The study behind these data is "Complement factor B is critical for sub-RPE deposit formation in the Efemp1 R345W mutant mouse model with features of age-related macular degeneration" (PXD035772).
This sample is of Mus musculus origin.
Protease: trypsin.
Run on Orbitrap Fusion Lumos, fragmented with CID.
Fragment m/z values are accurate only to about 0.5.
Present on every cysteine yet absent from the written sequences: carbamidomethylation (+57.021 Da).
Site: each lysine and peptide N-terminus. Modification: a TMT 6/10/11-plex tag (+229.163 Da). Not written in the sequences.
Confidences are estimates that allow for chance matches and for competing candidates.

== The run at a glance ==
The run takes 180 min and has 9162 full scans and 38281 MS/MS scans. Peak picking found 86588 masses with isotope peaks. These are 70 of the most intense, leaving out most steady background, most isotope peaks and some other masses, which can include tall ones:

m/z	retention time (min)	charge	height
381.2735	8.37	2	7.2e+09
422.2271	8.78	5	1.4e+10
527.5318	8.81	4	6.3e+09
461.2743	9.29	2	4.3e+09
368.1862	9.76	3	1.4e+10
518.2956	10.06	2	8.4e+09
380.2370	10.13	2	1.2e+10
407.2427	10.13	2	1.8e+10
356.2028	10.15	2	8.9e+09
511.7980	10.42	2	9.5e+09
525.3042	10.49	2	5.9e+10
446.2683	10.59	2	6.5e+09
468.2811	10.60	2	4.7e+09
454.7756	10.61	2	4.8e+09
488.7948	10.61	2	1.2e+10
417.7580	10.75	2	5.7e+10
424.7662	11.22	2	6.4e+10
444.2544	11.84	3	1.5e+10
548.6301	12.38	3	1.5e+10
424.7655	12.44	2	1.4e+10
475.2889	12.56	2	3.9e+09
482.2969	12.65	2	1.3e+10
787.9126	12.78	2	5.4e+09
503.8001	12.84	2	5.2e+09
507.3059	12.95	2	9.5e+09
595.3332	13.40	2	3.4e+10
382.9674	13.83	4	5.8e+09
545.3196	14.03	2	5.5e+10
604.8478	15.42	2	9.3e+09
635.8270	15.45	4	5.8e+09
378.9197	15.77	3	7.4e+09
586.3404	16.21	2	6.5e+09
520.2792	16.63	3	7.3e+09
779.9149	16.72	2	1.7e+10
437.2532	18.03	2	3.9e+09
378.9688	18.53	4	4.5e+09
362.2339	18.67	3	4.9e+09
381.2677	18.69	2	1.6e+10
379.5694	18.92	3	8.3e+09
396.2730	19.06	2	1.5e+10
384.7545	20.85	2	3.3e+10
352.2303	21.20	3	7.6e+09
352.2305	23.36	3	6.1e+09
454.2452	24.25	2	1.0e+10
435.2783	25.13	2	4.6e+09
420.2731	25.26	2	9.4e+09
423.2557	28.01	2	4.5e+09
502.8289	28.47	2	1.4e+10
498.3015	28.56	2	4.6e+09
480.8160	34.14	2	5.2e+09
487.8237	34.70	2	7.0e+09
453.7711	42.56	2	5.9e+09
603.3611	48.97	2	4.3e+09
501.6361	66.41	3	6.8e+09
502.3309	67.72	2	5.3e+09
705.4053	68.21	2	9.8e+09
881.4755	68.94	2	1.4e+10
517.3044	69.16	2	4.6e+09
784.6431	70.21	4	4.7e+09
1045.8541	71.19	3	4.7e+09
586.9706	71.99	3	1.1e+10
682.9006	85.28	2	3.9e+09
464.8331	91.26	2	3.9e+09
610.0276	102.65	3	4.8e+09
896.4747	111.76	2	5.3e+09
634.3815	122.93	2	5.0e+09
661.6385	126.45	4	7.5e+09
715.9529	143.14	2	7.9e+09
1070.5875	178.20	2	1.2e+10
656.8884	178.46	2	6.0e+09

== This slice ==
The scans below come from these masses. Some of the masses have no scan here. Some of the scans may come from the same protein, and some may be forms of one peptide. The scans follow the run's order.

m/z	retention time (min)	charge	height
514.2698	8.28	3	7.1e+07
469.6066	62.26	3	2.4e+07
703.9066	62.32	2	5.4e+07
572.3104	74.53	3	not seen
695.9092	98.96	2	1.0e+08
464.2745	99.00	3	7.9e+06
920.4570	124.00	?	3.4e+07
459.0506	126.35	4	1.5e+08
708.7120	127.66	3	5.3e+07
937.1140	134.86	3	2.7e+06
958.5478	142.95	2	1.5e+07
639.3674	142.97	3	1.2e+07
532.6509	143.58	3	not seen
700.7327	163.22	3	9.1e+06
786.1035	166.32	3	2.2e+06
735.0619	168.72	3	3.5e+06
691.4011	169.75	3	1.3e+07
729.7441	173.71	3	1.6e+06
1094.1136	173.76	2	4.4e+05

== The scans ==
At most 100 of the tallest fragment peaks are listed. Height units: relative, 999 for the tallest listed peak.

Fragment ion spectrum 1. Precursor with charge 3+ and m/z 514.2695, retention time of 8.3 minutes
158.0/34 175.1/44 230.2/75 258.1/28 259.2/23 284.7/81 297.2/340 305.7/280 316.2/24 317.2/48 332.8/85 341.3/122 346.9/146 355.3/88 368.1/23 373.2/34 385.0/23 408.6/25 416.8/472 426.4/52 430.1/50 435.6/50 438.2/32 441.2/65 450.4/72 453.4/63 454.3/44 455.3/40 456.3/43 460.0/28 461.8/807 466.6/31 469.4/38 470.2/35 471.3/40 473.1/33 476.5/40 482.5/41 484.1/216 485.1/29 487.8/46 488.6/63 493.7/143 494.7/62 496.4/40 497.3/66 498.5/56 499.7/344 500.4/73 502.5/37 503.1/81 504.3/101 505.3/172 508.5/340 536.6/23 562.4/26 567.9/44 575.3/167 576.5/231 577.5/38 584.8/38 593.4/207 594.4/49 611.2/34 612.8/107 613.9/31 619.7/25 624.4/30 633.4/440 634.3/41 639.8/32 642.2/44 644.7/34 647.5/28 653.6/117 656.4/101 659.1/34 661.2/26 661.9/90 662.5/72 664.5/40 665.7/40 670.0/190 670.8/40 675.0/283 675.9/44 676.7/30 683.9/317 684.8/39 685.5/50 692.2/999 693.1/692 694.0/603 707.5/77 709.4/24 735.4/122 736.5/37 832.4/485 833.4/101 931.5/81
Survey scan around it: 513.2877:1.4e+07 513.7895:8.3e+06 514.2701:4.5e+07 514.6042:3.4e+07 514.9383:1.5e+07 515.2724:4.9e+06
Fragment assignments: 175.1 (y1); 575.3 (y5); 735.4 (y6); 832.4 (y7); 416.8 (y7^2+); 931.5 (y8); 612.8 (y10^2+); 317.2 (b1); 305.7 (b3^2+); 709.4 (b4); 355.3 (b4^2+); 484.1 (b6^2+); 576.5 (b8^2+); 633.4 (b9^2+); 683.9 (b10^2+); 593.4 (b3-NH3); 675.0 (b10-H2O^2+); 508.5 (precursor-H2O^3+); 594.4 (b3-NH3 isotope); 736.5 (y6 isotope); 833.4 (y7 isotope)
ID: SHRVPCGQNTR 99%
From: Titin (Ttn, A2ASS6)

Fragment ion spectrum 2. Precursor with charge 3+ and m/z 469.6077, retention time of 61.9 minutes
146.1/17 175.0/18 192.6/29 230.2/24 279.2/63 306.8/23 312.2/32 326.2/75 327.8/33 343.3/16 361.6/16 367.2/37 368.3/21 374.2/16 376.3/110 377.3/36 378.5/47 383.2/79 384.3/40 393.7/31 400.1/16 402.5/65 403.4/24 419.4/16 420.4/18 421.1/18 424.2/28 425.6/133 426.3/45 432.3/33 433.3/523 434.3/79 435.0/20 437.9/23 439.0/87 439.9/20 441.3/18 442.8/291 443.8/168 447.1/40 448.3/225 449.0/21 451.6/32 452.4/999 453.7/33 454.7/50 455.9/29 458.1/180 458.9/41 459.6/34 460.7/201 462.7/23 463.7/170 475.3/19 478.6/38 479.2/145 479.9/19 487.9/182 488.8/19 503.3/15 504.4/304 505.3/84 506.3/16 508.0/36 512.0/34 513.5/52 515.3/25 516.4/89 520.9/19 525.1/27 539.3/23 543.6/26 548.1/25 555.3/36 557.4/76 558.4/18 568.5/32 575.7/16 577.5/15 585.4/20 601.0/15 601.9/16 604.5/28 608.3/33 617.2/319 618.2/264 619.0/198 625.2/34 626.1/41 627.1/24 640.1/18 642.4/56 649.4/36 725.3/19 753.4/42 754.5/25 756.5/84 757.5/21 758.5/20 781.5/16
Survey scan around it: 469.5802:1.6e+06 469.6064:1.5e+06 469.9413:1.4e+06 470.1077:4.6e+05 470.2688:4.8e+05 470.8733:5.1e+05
Fragment assignments: 376.3 (y1); 433.3 (y2); 504.4 (y3); 326.2 (y4^2+); 383.2 (y5^2+); 513.5 (b3); 642.4 (b4); 756.5 (b5); 452.4 (b6^2+); 487.9 (b7^2+); 516.4 (b8^2+); 439.0 (y6-H2O^2+); 479.2 (b7-H2O^2+ or b7-NH3^2+); 463.7 (precursor-H2O^3+); 377.3 (y1 isotope); 434.3 (y2 isotope); 505.3 (y3 isotope); 757.5 (b5 isotope)
ID: VIAENM[+15.9949]AGK 99%
From: Titin (Ttn, A2ASS6)

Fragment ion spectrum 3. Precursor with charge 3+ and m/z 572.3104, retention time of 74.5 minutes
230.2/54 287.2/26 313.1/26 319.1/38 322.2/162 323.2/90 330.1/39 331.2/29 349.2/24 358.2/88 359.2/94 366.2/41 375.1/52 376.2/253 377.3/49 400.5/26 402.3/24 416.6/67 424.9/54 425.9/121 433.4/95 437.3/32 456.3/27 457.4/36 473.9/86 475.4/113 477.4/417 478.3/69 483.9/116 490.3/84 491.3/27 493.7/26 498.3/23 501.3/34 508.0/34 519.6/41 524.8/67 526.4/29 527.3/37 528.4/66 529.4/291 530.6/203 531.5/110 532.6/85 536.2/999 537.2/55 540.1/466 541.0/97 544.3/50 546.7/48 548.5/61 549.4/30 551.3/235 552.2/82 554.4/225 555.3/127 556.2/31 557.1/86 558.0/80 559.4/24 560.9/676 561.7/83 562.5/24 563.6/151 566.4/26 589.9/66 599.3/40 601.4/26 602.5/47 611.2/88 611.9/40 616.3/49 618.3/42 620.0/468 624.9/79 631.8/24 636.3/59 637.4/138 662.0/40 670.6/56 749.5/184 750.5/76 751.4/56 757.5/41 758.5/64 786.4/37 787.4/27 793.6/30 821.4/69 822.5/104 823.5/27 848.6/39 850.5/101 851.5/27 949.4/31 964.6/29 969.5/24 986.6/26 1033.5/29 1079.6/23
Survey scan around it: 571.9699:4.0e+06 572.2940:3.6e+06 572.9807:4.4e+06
Fragment assignments: 477.4 (y2); 637.4 (y3); 433.4 (y5^2+); 483.9 (y6^2+); 1079.6 (y7); 749.5 (b5); 850.5 (b6); 425.9 (b6^2+); 964.6 (b7); 620.0 (b9^2+); 358.2 (y1-H2O); 359.2 (y1-NH3); 473.9 (b7-H2O^2+); 376.2 (y1 or y4^2+); 540.1 (b8^2+ or y7^2+); 478.3 (y2 isotope); 750.5 (b5 isotope); 851.5 (b6 isotope)
ID: AYATITNNCTK 99%
From: Titin (Ttn, A2ASS6)

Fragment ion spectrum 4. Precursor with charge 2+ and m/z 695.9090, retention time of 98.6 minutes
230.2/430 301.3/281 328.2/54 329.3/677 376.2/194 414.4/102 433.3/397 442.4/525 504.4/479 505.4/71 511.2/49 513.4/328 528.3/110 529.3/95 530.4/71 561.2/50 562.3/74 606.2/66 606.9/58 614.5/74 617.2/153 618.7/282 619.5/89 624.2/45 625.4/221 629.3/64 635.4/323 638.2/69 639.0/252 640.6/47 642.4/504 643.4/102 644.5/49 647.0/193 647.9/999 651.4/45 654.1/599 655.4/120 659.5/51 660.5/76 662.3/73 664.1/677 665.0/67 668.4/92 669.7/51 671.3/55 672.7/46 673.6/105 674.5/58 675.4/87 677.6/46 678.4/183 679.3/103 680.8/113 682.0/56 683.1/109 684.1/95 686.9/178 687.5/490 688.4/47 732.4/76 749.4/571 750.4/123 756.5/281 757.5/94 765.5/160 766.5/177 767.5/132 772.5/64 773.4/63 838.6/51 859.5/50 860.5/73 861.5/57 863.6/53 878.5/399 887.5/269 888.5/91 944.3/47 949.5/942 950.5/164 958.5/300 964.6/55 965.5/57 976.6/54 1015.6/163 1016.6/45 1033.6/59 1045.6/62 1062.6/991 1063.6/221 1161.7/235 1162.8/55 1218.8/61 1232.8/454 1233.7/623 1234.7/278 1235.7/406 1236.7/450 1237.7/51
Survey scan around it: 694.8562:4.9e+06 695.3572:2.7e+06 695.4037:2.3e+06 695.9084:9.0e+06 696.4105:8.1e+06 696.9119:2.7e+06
Relative to scan 2, this peptide measures about 16.00 Da lighter. Shared peaks include that scan's b3, b4, b5, y1, y2 and y3.
Fragment assignments: 376.2 (y1); 433.3 (y2); 504.4 (y3); 635.4 (y4); 749.4 (y5); 878.5 (y6); 949.5 (y7); 1062.6 (y8); 329.3 (b1); 442.4 (b2); 513.4 (b3); 642.4 (b4); 756.5 (b5); 887.5 (b6); 958.5 (b7); 1015.6 (b8); 732.4 (y5-NH3); 860.5 (y6-H2O); 1045.6 (y8-NH3); 301.3 (a1); 414.4 (a2); 614.5 (a4); 859.5 (a6); 686.9 (precursor-H2O^2+); 505.4 (y3 isotope); 643.4 (b4 isotope); 750.4 (y5 isotope); 757.5 (b5 isotope); 888.5 (b6 isotope); 950.5 (y7 isotope); 1016.6 (b8 isotope); 1063.6 (y8 isotope)
ID: VIAENMAGK 99%
From: Titin (Ttn, A2ASS6)

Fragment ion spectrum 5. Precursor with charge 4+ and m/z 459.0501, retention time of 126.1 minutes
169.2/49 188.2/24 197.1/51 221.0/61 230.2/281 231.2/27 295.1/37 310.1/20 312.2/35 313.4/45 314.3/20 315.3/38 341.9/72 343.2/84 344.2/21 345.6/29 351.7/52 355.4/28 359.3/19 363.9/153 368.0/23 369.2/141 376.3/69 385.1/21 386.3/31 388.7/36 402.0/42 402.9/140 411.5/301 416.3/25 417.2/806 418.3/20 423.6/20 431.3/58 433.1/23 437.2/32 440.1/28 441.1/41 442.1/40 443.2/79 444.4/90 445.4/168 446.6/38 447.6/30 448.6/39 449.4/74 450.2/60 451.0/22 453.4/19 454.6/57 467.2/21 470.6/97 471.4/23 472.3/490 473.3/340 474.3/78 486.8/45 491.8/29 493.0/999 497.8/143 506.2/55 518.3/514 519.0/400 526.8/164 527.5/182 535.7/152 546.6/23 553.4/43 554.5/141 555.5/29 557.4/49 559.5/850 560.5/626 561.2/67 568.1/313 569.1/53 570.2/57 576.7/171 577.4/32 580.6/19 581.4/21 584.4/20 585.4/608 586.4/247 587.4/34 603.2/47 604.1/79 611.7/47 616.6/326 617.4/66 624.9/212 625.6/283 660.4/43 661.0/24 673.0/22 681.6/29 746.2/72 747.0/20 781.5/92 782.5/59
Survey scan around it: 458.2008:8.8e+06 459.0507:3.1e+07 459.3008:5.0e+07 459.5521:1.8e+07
Fragment assignments: 376.3 (y1); 363.9 (y4^2+); 470.6 (y6^2+); 526.8 (y7^2+); 576.7 (y8^2+); 624.9 (y9^2+); 417.2 (y9^3+); 497.8 (y11^3+); 343.2 (b1); 472.3 (b2); 585.4 (b3); 781.5 (b5); 554.5 (b8^2+); 444.4 (a2); 586.4 (b3 isotope); 782.5 (b5 isotope)
ID: IEIPVIGRPRPK 99%
From: Titin (Ttn, A2ASS6)

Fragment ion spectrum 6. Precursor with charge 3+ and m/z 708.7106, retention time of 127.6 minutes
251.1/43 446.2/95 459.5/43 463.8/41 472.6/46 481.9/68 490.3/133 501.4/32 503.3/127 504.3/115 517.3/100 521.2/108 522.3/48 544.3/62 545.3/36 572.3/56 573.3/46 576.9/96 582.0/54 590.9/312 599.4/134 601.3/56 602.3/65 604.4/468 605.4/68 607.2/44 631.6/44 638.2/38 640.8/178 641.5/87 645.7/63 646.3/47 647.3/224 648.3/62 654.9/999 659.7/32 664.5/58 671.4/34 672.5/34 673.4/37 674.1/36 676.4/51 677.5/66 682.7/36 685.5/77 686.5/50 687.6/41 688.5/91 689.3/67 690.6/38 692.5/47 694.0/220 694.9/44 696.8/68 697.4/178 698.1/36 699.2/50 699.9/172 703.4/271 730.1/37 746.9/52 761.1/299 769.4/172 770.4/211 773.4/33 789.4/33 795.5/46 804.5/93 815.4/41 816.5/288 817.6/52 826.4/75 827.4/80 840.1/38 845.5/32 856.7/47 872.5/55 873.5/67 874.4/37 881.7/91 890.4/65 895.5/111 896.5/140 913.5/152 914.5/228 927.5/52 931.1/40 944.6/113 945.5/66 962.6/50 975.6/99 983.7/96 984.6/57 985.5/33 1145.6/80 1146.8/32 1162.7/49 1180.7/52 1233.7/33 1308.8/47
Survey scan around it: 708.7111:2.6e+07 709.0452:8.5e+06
Fragment assignments: 517.3 (y5); 604.4 (y6); 703.4 (y7); 816.5 (y8); 944.6 (y9); 1162.7 (y10); 1233.7 (y11); 501.4 (b2); 602.3 (b3); 962.6 (b7); 1180.7 (b8); 590.9 (b8^2+); 1308.8 (b9); 654.9 (b9^2+); 761.1 (b11^2+); 804.5 (b12^2+); 840.1 (b13^2+); 890.4 (b14^2+); 975.6 (b16^2+); 671.4 (b4-H2O); 773.4 (b5-NH3); 873.5 (b6-H2O); 881.7 (b14-H2O^2+); 446.2 (y4 or b6^2+); 605.4 (y6 isotope); 817.6 (y8 isotope)
ID: RDTSTTAW[+31.9898]QIVSATVAR 90%
From: Titin (Ttn, A2ASS6)

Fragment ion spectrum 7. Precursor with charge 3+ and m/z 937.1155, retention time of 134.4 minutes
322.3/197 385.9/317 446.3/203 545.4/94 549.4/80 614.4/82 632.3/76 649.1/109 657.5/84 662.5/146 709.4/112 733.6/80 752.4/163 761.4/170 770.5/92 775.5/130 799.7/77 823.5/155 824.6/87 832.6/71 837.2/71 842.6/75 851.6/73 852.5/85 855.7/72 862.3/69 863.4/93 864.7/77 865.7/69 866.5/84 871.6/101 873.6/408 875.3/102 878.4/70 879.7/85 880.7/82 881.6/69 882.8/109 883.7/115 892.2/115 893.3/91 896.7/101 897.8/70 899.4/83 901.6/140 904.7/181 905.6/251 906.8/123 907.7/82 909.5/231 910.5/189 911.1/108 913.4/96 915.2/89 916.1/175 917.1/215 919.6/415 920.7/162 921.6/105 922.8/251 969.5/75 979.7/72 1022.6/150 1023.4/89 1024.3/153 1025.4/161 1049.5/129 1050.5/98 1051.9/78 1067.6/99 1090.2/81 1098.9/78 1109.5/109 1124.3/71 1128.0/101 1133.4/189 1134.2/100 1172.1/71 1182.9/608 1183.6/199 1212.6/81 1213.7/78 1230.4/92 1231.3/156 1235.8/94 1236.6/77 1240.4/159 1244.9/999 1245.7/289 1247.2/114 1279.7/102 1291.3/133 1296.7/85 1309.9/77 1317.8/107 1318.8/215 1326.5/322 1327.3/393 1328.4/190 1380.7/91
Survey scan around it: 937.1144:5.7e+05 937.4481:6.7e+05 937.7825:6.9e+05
Fragment assignments: 322.3 (y2); 614.4 (y4); 770.5 (y5); 385.9 (y5^2+); 1296.7 (y11); 649.1 (y11^2+); 799.7 (y14^2+); 1025.4 (y17^2+); 1133.4 (y19^2+); 1182.9 (y20^2+); 1240.4 (y21^2+); 446.3 (b2); 545.4 (b3); 632.3 (b4); 761.4 (b5); 1049.5 (b7); 1212.6 (b8); 842.6 (b13^2+); 1098.9 (b18^2+); 1244.9 (b20^2+); 752.4 (y5-H2O); 1124.3 (y19-H2O^2+); 1050.5 (b7 isotope); 1213.7 (b8 isotope)
ID: TDVSECQYTVTGLSPGDRYEFR 99%
From: Titin (Ttn, A2ASS6)

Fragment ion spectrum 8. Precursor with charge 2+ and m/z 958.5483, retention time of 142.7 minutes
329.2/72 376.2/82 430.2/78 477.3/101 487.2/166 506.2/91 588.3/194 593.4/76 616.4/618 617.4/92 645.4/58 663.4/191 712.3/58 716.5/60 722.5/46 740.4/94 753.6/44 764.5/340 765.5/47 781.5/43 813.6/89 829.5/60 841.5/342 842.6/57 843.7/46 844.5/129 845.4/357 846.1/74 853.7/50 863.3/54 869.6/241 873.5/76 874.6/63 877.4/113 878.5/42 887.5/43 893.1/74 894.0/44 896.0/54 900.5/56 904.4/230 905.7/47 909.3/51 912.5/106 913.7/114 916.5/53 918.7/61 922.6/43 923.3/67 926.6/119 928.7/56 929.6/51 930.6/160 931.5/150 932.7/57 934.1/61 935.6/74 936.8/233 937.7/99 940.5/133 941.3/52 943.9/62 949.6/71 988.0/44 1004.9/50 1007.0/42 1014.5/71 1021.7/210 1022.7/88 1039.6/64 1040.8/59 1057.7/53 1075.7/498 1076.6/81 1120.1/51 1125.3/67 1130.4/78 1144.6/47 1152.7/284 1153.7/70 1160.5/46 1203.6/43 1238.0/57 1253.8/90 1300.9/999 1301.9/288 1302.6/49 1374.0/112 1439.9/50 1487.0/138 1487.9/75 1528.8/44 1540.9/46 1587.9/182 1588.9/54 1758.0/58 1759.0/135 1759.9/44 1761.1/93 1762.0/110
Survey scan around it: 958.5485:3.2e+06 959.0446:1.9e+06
Fragment assignments: 376.2 (y1); 477.3 (y2); 663.4 (y3); 764.5 (y4); 877.4 (y5); 1075.7 (y7); 1300.9 (y9); 1487.0 (y11); 1587.9 (y12); 329.2 (b1); 430.2 (b2); 487.2 (b3); 616.4 (b4); 841.5 (b6); 1039.6 (b8); 1152.7 (b9); 1253.8 (b10); 1439.9 (b11); 1540.9 (b12); 645.4 (y3-H2O); 1057.7 (y7-H2O); 588.3 (a4); 949.6 (precursor-H2O^2+); 617.4 (b4 isotope); 765.5 (y4 isotope); 842.6 (b6 isotope); 878.5 (y5 isotope); 1076.6 (y7 isotope); 1153.7 (b9 isotope); 1301.9 (y9 isotope); 1487.9 (y11 isotope); 1588.9 (y12 isotope)
ID: VTGEPQPTITWTK 99%
From: Titin (Ttn, A2ASS6)

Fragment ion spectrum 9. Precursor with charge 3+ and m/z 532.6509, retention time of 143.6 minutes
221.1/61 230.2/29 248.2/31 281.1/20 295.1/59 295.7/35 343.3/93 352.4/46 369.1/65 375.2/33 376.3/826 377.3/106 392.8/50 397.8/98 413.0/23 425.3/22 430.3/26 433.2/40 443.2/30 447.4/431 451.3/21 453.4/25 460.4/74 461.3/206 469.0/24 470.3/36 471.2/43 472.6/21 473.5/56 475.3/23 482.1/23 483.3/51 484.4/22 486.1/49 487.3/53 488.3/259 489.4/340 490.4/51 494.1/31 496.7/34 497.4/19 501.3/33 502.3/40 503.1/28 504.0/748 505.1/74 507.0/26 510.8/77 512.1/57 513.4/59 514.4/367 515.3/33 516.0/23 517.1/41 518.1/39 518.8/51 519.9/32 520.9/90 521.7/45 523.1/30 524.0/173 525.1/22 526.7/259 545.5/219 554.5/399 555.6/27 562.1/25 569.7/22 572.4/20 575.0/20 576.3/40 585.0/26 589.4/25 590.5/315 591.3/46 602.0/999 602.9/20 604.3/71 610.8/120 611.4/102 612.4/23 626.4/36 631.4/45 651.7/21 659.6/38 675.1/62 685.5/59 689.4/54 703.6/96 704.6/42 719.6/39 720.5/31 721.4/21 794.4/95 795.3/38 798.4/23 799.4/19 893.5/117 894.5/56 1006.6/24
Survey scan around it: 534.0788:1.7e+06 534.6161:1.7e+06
Fragment assignments: 376.3 (y1); 489.4 (y2); 590.5 (y3); 703.6 (y4); 626.4 (y9^2+); 631.4 (b4); 794.4 (b5); 397.8 (b5^2+); 893.5 (b6); 447.4 (b6^2+); 1006.6 (b7); 504.0 (b7^2+); 554.5 (b8^2+); 610.8 (b9^2+); 685.5 (y4-H2O); 545.5 (b8-H2O^2+); 602.0 (b9-H2O^2+); 475.3 (a3); 526.7 (precursor-H2O^3+); 377.3 (y1 isotope); 490.4 (y2 isotope); 591.3 (y3 isotope); 704.6 (y4 isotope); 795.3 (b5 isotope); 894.5 (b6 isotope)
ID: DTGQYVLTLK 99%
From: Titin (Ttn, A2ASS6)

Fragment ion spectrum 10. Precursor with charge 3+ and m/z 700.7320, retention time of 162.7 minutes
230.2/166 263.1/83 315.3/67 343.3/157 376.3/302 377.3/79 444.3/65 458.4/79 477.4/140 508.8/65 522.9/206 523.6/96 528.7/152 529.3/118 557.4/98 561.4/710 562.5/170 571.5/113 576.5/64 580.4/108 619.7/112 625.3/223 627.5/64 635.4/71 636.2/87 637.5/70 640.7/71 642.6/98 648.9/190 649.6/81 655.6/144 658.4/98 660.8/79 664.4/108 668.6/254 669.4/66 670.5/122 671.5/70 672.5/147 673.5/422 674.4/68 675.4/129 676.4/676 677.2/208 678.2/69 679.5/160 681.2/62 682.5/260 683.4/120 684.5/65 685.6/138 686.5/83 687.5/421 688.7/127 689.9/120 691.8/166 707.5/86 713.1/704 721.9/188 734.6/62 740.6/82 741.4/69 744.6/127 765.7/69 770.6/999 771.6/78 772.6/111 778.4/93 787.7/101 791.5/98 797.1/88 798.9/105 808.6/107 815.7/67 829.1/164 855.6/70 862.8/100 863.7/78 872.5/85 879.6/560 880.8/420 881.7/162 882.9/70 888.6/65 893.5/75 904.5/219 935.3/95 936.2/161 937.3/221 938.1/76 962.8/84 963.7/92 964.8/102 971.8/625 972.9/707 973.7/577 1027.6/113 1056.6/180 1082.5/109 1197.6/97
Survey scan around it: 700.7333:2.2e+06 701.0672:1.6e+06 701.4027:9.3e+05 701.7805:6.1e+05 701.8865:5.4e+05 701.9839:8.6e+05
Fragment assignments: 376.3 (y1); 561.4 (y4); 676.4 (y5); 791.5 (y6); 1056.6 (y9); 528.7 (y9^2+); 772.6 (y12^2+); 829.1 (y13^2+); 879.6 (y14^2+); 343.3 (b1); 444.3 (b2); 557.4 (b3); 670.5 (b4); 888.6 (b5); 522.9 (b6^2+); 571.5 (b7^2+); 655.6 (b9^2+); 713.1 (b10^2+); 770.6 (b11^2+); 798.9 (b12^2+); 658.4 (y5-H2O); 1027.6 (b6-NH3); 315.3 (a1); 377.3 (y1 isotope); 562.5 (y4 isotope); 671.5 (b4 isotope); 677.2 (y5 isotope)
ID: ITLLW[+31.9898]RPPADDGGAK 90%
From: Titin (Ttn, A2ASS6)

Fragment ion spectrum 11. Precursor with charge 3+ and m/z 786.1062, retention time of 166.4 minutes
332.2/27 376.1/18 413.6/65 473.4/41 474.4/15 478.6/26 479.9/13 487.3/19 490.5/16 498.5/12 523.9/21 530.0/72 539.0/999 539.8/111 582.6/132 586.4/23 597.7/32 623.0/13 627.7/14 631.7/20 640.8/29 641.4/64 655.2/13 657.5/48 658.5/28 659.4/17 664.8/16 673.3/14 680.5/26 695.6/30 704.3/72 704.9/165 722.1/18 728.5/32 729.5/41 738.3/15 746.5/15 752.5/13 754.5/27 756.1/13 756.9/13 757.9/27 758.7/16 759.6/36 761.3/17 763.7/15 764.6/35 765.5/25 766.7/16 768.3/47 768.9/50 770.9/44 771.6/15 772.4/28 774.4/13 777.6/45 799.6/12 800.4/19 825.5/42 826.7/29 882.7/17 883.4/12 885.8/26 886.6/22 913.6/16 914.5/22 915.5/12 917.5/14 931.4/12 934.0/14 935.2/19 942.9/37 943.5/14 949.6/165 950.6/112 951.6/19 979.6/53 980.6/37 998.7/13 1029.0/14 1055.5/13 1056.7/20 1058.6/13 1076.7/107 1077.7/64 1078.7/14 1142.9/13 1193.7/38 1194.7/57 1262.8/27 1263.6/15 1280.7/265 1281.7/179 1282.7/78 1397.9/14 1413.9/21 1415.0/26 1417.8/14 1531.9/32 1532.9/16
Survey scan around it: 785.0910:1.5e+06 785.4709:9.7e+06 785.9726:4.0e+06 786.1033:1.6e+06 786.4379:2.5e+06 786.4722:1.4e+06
Fragment assignments: 473.4 (y2); 728.5 (y5); 825.5 (y6); 979.6 (y8); 1076.7 (y9); 539.0 (y9^2+); 582.6 (y10^2+); 586.4 (b4); 657.5 (b5); 949.6 (b7); 1193.7 (b9); 1280.7 (b10); 640.8 (b10^2+); 1531.9 (b13); 1262.8 (b10-H2O); 680.5 (b11-H2O^2+); 474.4 (y2 isotope); 950.6 (b7 isotope); 980.6 (y8 isotope); 1077.7 (y9 isotope); 1263.6 (b10-H2O isotope); 1281.7 (b10 isotope); 1532.9 (b13 isotope)
ID: SAVVAEYPFSPPGPPGTPK 99%
From: Titin (Ttn, A2ASS6)

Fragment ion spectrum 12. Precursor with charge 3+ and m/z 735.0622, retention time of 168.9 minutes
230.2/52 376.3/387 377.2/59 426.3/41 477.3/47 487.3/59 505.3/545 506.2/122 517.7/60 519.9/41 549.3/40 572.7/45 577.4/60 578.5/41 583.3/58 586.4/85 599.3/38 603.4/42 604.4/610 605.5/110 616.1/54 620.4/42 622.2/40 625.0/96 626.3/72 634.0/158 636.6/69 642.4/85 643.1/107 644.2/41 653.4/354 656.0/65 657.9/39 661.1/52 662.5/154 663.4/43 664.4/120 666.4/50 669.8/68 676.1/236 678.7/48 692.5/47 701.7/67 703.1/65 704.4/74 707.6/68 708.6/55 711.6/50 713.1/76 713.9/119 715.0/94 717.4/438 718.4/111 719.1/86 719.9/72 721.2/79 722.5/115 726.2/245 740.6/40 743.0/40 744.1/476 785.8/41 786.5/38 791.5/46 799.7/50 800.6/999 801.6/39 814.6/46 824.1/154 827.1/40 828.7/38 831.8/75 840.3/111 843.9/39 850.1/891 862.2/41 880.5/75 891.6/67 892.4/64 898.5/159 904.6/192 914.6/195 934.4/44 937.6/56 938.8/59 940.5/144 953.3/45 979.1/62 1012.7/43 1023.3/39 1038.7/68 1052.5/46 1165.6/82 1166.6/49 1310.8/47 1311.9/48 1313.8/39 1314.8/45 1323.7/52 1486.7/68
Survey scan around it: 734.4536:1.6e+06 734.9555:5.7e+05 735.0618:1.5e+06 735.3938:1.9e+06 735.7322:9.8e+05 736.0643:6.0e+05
Fragment assignments: 376.3 (y1); 505.3 (y2); 604.4 (y3); 717.4 (y4); 880.5 (y5); 937.6 (y6); 1038.7 (y7); 426.3 (b2); 704.4 (b4); 1052.5 (b8); 1165.6 (b9); 583.3 (b9^2+); 634.0 (b10^2+); 1323.7 (b11); 662.5 (b11^2+); 1486.7 (b12); 744.1 (b12^2+); 800.6 (b13^2+); 850.1 (b14^2+); 914.6 (b15^2+); 487.3 (y2-H2O); 586.4 (y3-H2O); 625.0 (b10-H2O^2+); 653.4 (b11-H2O^2+); 377.2 (y1 isotope); 506.2 (y2 isotope); 605.5 (y3 isotope); 718.4 (y4 isotope); 1166.6 (b9 isotope)
ID: PVYDGGSM[+15.9949]ITGYIVEK 70%; or P[+15.9949]VYDGGSMITGYIVEK 30%
The peaks do not settle the modification site.
From: Titin (Ttn, A2ASS6)

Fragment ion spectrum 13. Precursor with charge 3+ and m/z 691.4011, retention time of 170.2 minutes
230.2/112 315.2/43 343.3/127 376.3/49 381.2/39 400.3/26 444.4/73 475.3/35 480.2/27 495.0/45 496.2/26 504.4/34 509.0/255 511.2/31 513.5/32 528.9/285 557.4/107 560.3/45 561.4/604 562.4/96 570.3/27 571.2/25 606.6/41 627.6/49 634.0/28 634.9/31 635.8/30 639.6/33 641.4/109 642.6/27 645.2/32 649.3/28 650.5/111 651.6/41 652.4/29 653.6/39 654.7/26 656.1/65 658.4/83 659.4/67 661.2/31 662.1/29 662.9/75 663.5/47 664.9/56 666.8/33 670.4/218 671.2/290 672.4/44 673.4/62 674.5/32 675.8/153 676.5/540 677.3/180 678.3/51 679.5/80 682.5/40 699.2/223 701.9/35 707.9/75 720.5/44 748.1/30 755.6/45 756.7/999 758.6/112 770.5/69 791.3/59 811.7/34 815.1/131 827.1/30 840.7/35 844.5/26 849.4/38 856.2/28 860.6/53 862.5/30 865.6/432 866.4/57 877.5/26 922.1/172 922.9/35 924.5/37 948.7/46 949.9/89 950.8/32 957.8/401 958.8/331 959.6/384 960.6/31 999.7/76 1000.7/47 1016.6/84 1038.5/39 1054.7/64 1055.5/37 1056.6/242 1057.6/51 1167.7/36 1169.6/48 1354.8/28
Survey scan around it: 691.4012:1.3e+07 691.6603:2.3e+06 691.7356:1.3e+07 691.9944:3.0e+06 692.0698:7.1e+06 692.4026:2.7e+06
Compared with scan 10, the neutral mass is about 27.99 Da lighter. The peaks in common include that scan's b2, b4, y1, y4, y5, y6, y9 and y9^2+. Moved by the same mass, divided by the ion's charge: scan 10's b5 to 860.6, b6^2+ to 509.0, b9^2+ to 641.4, b10^2+ to 699.2, b11^2+ to 756.7.
Fragment assignments: 376.3 (y1); 504.4 (y3); 561.4 (y4); 676.5 (y5); 791.3 (y6); 862.5 (y7); 959.6 (y8); 480.2 (y8^2+); 1056.6 (y9); 528.9 (y9^2+); 701.9 (y11^2+); 758.6 (y12^2+); 815.1 (y13^2+); 865.6 (y14^2+); 343.3 (b1); 444.4 (b2); 670.4 (b4); 860.6 (b5); 1016.6 (b6); 509.0 (b6^2+); 641.4 (b9^2+); 699.2 (b10^2+); 756.7 (b11^2+); 658.4 (y5-H2O); 315.2 (a1); 557.4 (b3 or b7^2+); 562.4 (y4 isotope); 960.6 (y8 isotope); 1057.6 (y9 isotope)
ID: ITLLW[+3.9949]RPPADDGGAK 90%
From: Titin (Ttn, A2ASS6)

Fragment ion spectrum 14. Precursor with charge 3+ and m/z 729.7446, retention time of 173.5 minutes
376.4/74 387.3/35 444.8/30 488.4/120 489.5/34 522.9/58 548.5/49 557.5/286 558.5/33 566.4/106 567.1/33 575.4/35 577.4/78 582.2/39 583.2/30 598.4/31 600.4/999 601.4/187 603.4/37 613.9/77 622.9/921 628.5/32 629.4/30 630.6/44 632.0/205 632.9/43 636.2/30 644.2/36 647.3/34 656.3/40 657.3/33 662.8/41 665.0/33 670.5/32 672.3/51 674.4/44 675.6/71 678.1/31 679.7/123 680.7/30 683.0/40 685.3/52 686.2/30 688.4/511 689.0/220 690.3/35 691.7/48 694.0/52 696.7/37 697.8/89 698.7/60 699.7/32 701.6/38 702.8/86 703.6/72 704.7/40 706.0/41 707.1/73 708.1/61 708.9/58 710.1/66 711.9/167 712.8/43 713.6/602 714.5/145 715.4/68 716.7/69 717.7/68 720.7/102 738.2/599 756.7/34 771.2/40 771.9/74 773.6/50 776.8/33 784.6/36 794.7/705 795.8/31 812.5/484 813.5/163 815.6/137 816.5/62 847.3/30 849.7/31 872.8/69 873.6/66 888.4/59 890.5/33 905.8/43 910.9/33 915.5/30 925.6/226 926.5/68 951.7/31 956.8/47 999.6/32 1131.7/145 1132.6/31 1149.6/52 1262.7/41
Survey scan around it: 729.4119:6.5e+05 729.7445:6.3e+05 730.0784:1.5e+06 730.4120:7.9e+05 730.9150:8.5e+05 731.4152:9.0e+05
Fragment assignments: 600.4 (y5); 713.6 (y6); 812.5 (y7); 925.6 (y8); 815.6 (y15^2+); 672.3 (b4); 773.6 (b5); 488.4 (b7^2+); 1149.6 (b9); 1262.7 (b10); 632.0 (b10^2+); 688.4 (b11^2+); 738.2 (b12^2+); 794.7 (b13^2+); 1131.7 (b9-H2O); 566.4 (b9-H2O^2+); 622.9 (b10-H2O^2+); 679.7 (b11-H2O^2+); 601.4 (y5 isotope); 714.5 (y6 isotope); 813.5 (y7 isotope); 926.5 (y8 isotope); 1132.6 (b9-H2O isotope)
ID: SIQNTDSSSLLVIPQVTR 99%
From: Titin (Ttn, A2ASS6)

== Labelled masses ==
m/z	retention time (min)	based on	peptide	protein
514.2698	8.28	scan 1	SHRVPCGQNTR	Ttn
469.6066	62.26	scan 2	VIAENM[+15.9949]AGK	Ttn
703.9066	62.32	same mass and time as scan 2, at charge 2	VIAENM[+15.9949]AGK	Ttn
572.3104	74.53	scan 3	AYATITNNCTK	Ttn
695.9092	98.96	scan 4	VIAENMAGK	Ttn
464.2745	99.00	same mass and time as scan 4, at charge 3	VIAENMAGK	Ttn
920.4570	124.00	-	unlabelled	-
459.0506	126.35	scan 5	IEIPVIGRPRPK	Ttn
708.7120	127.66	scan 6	RDTSTTAW[+31.9898]QIVSATVAR	Ttn
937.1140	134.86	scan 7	TDVSECQYTVTGLSPGDRYEFR	Ttn
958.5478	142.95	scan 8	VTGEPQPTITWTK	Ttn
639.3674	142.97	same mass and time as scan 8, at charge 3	VTGEPQPTITWTK	Ttn
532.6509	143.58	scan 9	DTGQYVLTLK	Ttn
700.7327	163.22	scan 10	ITLLW[+31.9898]RPPADDGGAK	Ttn
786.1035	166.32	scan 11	SAVVAEYPFSPPGPPGTPK	Ttn
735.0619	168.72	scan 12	PVYDGGSM[+15.9949]ITGYIVEK (site uncertain)	Ttn
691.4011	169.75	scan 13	ITLLW[+3.9949]RPPADDGGAK	Ttn
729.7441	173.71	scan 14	SIQNTDSSSLLVIPQVTR	Ttn
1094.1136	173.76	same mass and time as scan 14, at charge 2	SIQNTDSSSLLVIPQVTR	Ttn

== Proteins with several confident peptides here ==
- Scans 1, 2, 3, 4, 5, 6, 7, 8, 9, 10, 11, 12, 13 and 14: 12 peptides of Titin (Ttn, A2ASS6). These scans cover residues 23122-23130, 24070-24086, 25333-25348, 26120-26131, 27033-27043, 27365-27383, 27645-27654, 28772-28786, 29108-29125, 29695-29716, 34171-34181 and 34664-34676 of its 35213 residues.